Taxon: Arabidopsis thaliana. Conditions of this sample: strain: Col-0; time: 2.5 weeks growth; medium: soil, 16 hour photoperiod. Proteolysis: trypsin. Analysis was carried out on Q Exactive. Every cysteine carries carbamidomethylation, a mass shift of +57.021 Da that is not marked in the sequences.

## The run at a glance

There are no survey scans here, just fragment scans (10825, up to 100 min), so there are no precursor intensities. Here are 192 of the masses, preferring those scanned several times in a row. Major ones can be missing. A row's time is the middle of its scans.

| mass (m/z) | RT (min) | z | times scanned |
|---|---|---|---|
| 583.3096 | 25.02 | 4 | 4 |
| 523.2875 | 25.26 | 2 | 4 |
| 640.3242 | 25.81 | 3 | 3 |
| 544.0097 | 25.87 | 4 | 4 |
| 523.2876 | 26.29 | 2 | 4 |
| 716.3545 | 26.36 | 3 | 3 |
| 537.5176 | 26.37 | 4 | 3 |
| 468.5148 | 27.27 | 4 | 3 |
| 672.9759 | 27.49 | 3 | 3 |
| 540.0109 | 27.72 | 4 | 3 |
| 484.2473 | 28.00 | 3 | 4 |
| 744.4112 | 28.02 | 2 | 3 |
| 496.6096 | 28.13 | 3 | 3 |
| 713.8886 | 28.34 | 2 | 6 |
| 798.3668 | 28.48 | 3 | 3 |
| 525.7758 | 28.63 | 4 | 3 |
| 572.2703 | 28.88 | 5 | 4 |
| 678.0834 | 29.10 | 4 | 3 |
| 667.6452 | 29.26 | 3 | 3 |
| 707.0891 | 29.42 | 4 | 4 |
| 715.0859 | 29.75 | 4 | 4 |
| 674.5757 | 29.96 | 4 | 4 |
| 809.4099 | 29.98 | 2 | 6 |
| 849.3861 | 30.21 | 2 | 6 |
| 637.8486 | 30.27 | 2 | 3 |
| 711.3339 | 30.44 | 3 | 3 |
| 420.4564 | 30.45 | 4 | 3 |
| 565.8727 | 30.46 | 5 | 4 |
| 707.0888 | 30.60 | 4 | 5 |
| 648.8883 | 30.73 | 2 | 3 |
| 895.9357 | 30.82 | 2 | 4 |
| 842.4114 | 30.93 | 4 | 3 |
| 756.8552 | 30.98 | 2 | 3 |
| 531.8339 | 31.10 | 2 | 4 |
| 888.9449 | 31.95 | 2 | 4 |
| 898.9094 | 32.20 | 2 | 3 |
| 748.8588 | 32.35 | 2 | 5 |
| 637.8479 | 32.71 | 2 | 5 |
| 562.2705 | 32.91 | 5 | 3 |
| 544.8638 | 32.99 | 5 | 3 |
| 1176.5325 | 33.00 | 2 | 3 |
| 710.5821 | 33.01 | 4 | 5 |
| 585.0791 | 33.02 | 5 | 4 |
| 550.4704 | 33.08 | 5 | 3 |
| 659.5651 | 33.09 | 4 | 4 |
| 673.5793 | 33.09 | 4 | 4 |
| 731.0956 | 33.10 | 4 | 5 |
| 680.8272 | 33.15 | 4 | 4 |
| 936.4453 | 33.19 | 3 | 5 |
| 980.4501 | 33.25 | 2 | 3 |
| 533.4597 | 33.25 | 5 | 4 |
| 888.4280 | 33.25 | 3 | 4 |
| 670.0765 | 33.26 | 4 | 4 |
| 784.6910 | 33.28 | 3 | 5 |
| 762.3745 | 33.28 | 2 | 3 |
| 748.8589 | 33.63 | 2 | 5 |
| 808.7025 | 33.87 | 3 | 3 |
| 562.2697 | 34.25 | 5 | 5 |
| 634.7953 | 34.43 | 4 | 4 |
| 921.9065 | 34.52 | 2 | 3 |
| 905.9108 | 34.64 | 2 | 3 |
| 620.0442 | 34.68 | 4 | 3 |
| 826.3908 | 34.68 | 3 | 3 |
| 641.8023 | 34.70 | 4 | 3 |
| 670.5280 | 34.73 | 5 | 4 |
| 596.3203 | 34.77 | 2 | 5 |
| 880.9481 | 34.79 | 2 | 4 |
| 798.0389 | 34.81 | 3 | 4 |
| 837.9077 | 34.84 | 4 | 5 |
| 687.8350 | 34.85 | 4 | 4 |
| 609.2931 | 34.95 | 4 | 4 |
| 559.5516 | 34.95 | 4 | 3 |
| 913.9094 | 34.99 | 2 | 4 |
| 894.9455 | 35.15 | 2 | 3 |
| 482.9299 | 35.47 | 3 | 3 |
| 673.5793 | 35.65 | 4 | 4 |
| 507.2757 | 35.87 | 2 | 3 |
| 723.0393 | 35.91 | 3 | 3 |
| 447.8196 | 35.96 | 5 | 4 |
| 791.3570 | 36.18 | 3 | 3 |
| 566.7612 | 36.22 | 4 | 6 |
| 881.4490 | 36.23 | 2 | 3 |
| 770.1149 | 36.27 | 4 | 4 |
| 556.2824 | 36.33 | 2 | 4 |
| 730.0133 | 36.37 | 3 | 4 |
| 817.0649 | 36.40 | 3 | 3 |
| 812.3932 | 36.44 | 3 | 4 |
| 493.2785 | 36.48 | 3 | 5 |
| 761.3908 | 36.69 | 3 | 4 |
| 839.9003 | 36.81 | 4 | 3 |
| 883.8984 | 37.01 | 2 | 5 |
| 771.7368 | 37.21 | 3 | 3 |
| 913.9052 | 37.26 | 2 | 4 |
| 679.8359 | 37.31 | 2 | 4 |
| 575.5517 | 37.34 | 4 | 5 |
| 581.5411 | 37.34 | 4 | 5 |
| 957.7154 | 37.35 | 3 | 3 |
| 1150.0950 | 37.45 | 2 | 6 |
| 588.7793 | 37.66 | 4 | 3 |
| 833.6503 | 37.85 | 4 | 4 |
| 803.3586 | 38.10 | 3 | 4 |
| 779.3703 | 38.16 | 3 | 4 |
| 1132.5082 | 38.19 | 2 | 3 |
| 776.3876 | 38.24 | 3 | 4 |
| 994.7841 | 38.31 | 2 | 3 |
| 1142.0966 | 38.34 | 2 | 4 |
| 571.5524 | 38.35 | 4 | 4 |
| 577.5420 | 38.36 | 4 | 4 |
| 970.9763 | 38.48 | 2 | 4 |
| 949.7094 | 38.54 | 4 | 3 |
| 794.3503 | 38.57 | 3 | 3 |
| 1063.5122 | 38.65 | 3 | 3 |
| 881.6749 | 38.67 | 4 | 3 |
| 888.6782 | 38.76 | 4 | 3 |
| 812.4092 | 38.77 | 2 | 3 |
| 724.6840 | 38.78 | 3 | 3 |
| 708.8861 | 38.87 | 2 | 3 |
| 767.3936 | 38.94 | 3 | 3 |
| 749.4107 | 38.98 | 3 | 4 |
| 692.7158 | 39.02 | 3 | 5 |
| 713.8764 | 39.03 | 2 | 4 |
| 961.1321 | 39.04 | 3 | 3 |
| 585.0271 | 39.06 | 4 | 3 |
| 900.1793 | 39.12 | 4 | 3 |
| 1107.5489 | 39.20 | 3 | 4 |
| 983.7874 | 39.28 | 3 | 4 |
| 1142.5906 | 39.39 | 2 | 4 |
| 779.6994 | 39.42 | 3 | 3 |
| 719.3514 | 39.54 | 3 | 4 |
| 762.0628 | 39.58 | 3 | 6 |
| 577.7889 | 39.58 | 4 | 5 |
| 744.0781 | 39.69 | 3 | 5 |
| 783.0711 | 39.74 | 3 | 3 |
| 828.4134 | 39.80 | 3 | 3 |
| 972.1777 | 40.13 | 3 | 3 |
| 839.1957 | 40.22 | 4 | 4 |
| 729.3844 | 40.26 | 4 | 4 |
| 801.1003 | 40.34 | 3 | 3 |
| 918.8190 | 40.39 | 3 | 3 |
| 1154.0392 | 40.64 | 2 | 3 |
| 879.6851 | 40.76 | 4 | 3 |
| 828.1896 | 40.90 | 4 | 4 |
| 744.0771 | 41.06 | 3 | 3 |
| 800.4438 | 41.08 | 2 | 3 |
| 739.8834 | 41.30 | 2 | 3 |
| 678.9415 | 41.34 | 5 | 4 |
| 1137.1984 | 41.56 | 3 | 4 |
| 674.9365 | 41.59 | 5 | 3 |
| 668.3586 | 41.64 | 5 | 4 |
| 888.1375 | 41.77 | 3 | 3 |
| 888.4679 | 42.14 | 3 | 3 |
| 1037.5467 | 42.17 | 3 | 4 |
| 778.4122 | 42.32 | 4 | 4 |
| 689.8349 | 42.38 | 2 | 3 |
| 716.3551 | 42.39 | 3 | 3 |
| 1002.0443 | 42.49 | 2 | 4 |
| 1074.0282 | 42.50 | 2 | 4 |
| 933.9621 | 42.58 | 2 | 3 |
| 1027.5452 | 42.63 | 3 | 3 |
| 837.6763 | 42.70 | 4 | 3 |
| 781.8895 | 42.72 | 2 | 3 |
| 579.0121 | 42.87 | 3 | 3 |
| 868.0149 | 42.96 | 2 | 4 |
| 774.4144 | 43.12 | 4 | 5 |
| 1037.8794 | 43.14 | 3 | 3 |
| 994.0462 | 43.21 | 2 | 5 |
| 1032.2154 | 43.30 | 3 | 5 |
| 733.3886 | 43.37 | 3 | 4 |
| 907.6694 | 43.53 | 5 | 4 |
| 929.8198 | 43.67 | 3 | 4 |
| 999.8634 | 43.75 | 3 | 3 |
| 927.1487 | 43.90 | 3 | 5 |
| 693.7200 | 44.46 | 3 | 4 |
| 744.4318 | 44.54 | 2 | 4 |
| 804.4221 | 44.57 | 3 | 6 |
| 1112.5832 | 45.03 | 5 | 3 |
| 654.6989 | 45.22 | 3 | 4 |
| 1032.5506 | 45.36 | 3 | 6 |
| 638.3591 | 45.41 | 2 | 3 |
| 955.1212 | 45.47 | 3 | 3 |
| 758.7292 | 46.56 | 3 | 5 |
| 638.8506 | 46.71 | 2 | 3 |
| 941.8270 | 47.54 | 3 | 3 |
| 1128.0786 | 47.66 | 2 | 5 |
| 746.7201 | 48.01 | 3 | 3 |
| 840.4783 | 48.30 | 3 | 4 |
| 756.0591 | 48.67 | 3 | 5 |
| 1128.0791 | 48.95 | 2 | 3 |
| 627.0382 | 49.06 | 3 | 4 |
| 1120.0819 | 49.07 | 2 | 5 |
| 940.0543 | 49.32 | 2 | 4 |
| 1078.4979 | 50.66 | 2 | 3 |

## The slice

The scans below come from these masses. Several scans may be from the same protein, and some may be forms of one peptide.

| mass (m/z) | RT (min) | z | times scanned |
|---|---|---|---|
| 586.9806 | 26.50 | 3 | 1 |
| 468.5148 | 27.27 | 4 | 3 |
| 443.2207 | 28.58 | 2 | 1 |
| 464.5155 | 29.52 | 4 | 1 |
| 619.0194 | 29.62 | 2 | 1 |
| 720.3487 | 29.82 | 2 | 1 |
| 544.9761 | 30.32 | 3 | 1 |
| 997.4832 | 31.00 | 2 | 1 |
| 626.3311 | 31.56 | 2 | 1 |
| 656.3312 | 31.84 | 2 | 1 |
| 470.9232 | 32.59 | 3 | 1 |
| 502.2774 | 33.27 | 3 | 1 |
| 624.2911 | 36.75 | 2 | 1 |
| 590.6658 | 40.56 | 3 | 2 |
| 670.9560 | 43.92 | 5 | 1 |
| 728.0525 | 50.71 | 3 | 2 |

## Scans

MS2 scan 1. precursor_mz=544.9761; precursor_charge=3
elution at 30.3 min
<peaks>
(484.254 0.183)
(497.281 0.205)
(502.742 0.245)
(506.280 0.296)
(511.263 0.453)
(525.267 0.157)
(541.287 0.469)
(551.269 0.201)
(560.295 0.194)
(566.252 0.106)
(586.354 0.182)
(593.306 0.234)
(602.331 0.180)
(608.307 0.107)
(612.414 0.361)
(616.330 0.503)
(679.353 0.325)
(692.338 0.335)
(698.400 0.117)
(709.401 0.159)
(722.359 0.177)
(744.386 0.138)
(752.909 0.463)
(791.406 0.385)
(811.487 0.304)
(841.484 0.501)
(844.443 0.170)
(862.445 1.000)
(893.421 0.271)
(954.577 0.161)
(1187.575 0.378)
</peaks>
Plausible peptides:
- KNGEIHLNDPLAIAK [probable]
Protein: Glutamate synthase 1 [NADH], chloroplastic (GLT1, Q9LV03)
Marked peaks:
616.33	b11^2+
841.48	y8
752.91	y14^2+
511.26	b9^2+
612.41	y6
679.35	b6
502.74	b9-NH3^2+
551.27	b10-NH3^2+
954.58	y9
525.27	b5-NH3
744.39	y14-NH3^2+

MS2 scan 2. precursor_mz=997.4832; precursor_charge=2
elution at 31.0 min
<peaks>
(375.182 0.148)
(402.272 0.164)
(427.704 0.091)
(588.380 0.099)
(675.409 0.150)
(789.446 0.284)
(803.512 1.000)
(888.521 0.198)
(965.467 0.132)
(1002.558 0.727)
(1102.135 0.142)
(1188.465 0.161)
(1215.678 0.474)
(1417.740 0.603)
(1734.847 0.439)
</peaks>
Plausible peptides:
- LM[+15.9949]NSDSDNVNVNSSVAALK [probable]
Protein: Uncharacterized protein AT4g30990 (F6I18.100, O65551)
Marked peaks:
1002.56	y10
1417.74	y14
1215.68	y12
789.45	y8
888.52	y9
402.27	y4
675.41	y7
588.38	y6

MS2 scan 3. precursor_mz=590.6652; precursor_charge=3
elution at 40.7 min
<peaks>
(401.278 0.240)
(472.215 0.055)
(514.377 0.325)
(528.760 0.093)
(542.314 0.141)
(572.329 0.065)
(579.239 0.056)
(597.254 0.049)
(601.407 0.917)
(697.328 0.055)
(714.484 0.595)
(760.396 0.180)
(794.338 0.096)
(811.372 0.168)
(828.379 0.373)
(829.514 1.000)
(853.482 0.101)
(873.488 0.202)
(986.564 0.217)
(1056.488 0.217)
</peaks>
Plausible peptides:
- NNDKLENIDLSLLLR [probable]
Protein: Glutamate synthase 1 [NADH], chloroplastic (GLT1, Q9LV03)
Marked peaks:
829.51	y7
601.41	y5
714.48	y6
828.38	b7
514.38	y4
1056.49	b9
811.37	b7-NH3
528.76	b9^2+
472.22	b4
697.33	b6-NH3

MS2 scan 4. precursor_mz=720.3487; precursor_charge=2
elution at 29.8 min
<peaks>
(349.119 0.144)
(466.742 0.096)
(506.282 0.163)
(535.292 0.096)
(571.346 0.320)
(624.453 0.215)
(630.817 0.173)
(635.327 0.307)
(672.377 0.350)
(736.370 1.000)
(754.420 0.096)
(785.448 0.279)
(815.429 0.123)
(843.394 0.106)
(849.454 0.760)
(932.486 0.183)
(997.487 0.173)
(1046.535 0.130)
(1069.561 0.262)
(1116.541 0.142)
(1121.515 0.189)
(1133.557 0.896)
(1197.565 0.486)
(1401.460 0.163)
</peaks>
Plausible peptides:
- IESNM[+15.9949]LTEM[+15.9949]ALR [probable]
Protein: DNA-directed RNA polymerase II subunit RPB1 (NRPB1, P18616)
Marked peaks:
736.37	y6
849.45	y7
1197.57	y10
635.33	y5
932.49	y8-CH4SO
506.28	y4
349.12	int(SNM[+15.9949])
1046.54	y9-CH4SO

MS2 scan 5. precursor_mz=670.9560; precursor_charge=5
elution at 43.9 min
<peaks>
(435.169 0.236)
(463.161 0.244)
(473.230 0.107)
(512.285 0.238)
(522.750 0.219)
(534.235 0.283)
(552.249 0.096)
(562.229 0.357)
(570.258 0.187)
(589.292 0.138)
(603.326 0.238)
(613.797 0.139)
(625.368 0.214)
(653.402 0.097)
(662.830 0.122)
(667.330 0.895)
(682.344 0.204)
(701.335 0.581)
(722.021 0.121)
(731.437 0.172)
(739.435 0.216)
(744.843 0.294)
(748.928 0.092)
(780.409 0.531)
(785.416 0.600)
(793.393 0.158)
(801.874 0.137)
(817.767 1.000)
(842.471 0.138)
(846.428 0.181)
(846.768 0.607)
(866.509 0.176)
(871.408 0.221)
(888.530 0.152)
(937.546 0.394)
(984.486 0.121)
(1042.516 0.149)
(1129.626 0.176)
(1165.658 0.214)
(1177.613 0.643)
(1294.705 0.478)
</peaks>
Plausible peptides:
- NSTAGVGLISPPPHHDIYSIEDLAQLIHDLK [probable]
Protein: Glutamate synthase 1 [NADH], chloroplastic (GLT1, Q9LV03)
Marked peaks:
817.77	y21^3+
1177.61	y20^2+
846.77	y22^3+
785.42	y20^3+
1294.71	y11
937.55	y8
512.29	y4
1165.66	y10
625.37	y5
682.34	b8-H2O
570.26	b7-NH3
866.51	y7

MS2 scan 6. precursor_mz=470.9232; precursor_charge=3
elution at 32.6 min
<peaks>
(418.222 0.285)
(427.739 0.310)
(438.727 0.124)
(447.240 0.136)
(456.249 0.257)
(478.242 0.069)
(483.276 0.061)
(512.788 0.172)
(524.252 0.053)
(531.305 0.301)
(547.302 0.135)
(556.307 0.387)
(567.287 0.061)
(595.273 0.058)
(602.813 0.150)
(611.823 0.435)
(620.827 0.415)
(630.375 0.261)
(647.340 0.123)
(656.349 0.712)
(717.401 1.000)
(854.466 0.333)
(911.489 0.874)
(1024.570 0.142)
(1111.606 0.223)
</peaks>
Plausible peptides:
- VAESLGHSVLGWR [confident]
Protein: Glutamate synthase 1 [NADH], chloroplastic (GLT1, Q9LV03)
Marked peaks:
717.40	y6
911.49	y8
656.35	y12^2+
611.82	y11-H2O^2+
620.83	y11^2+
556.31	y10^2+
854.47	y7
427.74	y7^2+
531.31	y4
418.22	y3
630.38	y5
456.25	y8^2+
1111.61	y10
512.79	y9^2+
1024.57	y9
447.24	y8-H2O^2+
547.30	y10-H2O^2+
647.34	y12-H2O^2+

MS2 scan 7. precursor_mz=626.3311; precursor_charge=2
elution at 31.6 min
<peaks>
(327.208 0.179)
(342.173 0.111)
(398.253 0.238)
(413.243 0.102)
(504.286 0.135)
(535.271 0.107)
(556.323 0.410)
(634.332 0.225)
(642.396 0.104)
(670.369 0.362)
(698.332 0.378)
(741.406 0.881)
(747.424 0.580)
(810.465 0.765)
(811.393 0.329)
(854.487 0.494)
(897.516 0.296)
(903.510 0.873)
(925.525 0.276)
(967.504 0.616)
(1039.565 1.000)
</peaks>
Plausible peptides:
- AGGVGVLYNVM[+15.9949]R [probable]
Protein: Uncharacterized protein AT4g30990 (F6I18.100, O65551)
Marked peaks:
903.51	y8-CH4SO
967.50	y8
698.33	y5
634.33	y5-CH4SO
342.17	b5
535.27	y4

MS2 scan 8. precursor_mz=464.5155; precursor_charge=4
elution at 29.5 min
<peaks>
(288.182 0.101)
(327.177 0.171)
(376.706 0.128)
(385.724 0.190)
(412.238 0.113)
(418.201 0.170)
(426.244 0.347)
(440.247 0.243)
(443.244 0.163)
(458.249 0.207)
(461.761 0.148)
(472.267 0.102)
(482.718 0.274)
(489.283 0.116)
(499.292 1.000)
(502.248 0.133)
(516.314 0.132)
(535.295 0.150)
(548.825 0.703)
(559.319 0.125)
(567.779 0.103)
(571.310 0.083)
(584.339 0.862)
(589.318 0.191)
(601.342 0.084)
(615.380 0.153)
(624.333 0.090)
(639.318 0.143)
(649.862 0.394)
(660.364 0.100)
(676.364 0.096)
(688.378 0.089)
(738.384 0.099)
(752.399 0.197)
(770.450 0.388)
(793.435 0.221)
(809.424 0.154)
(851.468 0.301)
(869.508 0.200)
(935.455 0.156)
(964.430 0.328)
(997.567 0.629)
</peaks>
Plausible peptides:
- VAVSSLMAVGAVHHHLVK [probable]
Protein: Glutamate synthase 1 [NADH], chloroplastic (GLT1, Q9LV03)
Marked peaks:
499.29	y9^2+
584.34	y11^2+
548.83	y10^2+
997.57	y9
649.86	y12^2+
770.45	y6
793.44	y15^2+
869.51	y7
385.72	y6^2+
688.38	b7

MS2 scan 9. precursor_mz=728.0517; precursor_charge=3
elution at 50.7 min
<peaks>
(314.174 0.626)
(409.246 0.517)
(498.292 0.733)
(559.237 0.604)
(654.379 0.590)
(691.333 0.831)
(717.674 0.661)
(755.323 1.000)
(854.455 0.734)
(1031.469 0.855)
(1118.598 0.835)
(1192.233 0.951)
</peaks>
Plausible peptides:
- EALLAIQDIIAYLGM[+15.9949]ESTSK [probable]
Protein: Uncharacterized protein AT4g30990 (F6I18.100, O65551)
Marked peaks:
755.32	y7
1031.47	y9
854.46	b8
498.29	b5
314.17	b3
409.25	b4-H2O

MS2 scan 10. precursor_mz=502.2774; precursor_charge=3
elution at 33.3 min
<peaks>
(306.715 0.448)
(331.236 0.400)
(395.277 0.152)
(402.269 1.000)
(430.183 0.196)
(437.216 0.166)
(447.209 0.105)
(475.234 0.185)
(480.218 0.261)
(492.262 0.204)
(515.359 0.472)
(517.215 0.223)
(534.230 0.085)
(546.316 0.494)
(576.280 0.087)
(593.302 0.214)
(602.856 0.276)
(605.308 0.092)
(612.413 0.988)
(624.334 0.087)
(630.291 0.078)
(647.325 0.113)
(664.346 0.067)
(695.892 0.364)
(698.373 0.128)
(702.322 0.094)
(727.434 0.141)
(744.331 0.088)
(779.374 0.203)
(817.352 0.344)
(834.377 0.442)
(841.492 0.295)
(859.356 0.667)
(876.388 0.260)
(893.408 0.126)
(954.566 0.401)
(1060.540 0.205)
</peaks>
Against scan 1, this peptide measures about 128.10 Da lighter. Shared peaks include scan 1's y6, y8 and y9. Shifted by that mass, divided by the ion's charge: that scan's b9^2+ to 447.21 (b8^2+ here).
Plausible peptides:
- NGEIHLNDPLAIAK [confident]
Protein: Glutamate synthase 1 [NADH], chloroplastic (GLT1, Q9LV03)
Marked peaks:
402.27	y4
612.41	y6
546.32	y10^2+
515.36	y5
954.57	y9
331.24	y3
695.89	y13^2+
841.49	y8
602.86	y11^2+
480.22	int(HLND)
876.39	b8-NH3
437.22	int(GEIH)
727.43	y7
893.41	b8
647.33	b6-NH3
447.21	b8^2+
534.23	b5-NH3
664.35	b6

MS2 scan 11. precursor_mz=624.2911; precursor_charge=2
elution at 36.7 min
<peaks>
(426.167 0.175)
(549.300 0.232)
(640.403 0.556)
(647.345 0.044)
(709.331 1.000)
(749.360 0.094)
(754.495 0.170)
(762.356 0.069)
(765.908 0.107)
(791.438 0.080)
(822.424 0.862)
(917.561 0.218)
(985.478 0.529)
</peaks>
Plausible peptides:
- DFYICSLSSR [probable]
Protein: Glutamate synthase 1 [NADH], chloroplastic (GLT1, Q9LV03)
Marked peaks:
709.33	y6
985.48	y8
549.30	y5
426.17	b3

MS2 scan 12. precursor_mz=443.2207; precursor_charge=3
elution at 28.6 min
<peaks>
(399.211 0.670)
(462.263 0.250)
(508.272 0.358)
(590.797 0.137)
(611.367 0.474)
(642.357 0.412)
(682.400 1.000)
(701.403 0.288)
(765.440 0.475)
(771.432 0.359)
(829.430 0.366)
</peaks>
Plausible peptides:
- FTSYM[+15.9949]ALVHSR [confident]
Protein: Glutamate synthase 1 [NADH], chloroplastic (GLT1, Q9LV03)
Marked peaks:
682.40	y6
399.21	y3
765.44	y7-CH4SO
611.37	y5
829.43	y7
590.80	y10^2+

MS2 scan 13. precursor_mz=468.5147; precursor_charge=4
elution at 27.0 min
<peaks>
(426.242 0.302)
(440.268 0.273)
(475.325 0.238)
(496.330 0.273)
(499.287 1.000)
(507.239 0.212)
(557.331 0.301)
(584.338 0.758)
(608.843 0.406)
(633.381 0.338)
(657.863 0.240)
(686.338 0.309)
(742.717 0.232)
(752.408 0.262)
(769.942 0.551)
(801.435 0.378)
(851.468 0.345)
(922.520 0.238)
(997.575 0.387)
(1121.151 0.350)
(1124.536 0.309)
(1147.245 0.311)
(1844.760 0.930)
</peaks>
Compared with scan 8, the neutral mass is about 16.00 Da heavier. The peaks in common include scan 8's y9, y9^2+ and y11^2+. Moved by the same mass, divided by the ion's charge: that scan's y12^2+ to 657.86, y15^2+ to 801.44.
Plausible peptides:
- VAVSSLM[+15.9949]AVGAVHHHLVK [probable]
Protein: Glutamate synthase 1 [NADH], chloroplastic (GLT1, Q9LV03)
Marked peaks:
499.29	y9^2+
584.34	y11^2+
997.58	y9
801.44	y15^2+
633.38	y5
426.24	b5-H2O
557.33	b6
496.33	y4
657.86	y12^2+

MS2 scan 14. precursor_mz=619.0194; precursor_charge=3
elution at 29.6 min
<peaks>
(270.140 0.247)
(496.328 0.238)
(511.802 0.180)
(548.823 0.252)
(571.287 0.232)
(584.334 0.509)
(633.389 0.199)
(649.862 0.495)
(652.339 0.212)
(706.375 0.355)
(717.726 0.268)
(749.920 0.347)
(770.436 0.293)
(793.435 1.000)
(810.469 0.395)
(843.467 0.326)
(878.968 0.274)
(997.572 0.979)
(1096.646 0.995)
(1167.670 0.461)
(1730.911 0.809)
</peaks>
Same neutral mass as scan 8, in a different charge state and at about the same time. Recurring here: that scan's y6, y9, y10^2+, y11^2+, y12^2+ and y15^2+.
Plausible peptides:
- VAVSSLMAVGAVHHHLVK [confident]
Protein: Glutamate synthase 1 [NADH], chloroplastic (GLT1, Q9LV03)
Marked peaks:
793.44	y15^2+
1096.65	y10
997.57	y9
584.33	y11^2+
649.86	y12^2+
1167.67	y11
749.92	y14^2+
770.44	y6
548.82	y10^2+
496.33	y4
633.39	y5

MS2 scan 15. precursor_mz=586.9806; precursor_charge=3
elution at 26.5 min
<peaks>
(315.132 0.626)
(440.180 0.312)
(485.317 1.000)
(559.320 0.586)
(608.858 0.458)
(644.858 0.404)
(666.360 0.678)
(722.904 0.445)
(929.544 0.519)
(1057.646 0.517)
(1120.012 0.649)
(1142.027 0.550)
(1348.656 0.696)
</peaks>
Plausible peptides:
- NAEIDVSTNTTKPQLK [probable]
Protein: Protein REDUCED CHLOROPLAST COVERAGE 3 (REC3, F4HZK4)
Marked peaks:
485.32	y4
666.36	y12^2+
315.13	b3
559.32	y10^2+
929.54	y8
608.86	y11^2+
722.90	y13^2+

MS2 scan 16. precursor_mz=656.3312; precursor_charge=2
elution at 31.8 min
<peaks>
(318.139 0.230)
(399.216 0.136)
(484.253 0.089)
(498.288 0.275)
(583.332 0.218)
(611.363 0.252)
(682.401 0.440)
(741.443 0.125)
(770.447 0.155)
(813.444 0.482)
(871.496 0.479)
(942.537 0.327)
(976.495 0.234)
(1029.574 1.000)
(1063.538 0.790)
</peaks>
Compared with scan 12, this peptide measures about 15.99 Da lighter. Shared peaks include that scan's y3, y5 and y6. Shifted by that mass: scan 12's y7 to 813.44.
Plausible peptides:
- FTSYMALVHSR [confident]
Protein: Glutamate synthase 1 [NADH], chloroplastic (GLT1, Q9LV03)
Marked peaks:
1063.54	y9
813.44	y7
682.40	y6
498.29	y4
611.36	y5
976.50	y8
399.22	y3

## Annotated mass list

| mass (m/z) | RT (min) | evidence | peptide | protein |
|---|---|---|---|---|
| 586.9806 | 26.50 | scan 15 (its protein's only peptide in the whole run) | NAEIDVSTNTTKPQLK | REC3 (rests on one peptide) |
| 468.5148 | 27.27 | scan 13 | VAVSSLM[+15.9949]AVGAVHHHLVK | GLT1 |
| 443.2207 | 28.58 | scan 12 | FTSYM[+15.9949]ALVHSR | GLT1 |
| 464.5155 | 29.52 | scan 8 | VAVSSLMAVGAVHHHLVK | GLT1 |
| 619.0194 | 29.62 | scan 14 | VAVSSLMAVGAVHHHLVK | GLT1 |
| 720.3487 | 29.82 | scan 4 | IESNM[+15.9949]LTEM[+15.9949]ALR | NRPB1 |
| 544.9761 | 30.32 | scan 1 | KNGEIHLNDPLAIAK | GLT1 |
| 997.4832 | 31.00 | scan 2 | LM[+15.9949]NSDSDNVNVNSSVAALK | F6I18.100 |
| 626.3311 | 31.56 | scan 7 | AGGVGVLYNVM[+15.9949]R | F6I18.100 |
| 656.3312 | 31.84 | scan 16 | FTSYMALVHSR | GLT1 |
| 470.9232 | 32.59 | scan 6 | VAESLGHSVLGWR | GLT1 |
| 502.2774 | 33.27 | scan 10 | NGEIHLNDPLAIAK | GLT1 |
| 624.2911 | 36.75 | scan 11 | DFYICSLSSR | GLT1 |
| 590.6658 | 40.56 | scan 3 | NNDKLENIDLSLLLR | GLT1 |
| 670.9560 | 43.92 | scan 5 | NSTAGVGLISPPPHHDIYSIEDLAQLIHDLK | GLT1 |
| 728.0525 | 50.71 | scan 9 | EALLAIQDIIAYLGM[+15.9949]ESTSK | F6I18.100 |

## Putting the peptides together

- Scans 1, 3, 5, 6, 8, 10, 11, 12, 13, 14 and 16: 8 peptides of Glutamate synthase 1 [NADH], chloroplastic (GLT1, Q9LV03). These scans cover residues 212-224, 287-296, 322-332, 761-778, 942-956, 1120-1150 and 1339-1353 of its 2208 residues.
- Scans 2, 7 and 9: 3 peptides of Uncharacterized protein AT4g30990 (F6I18.100, O65551). These scans cover residues 203-214, 1288-1307 and 1581-1599 of its 2895 residues.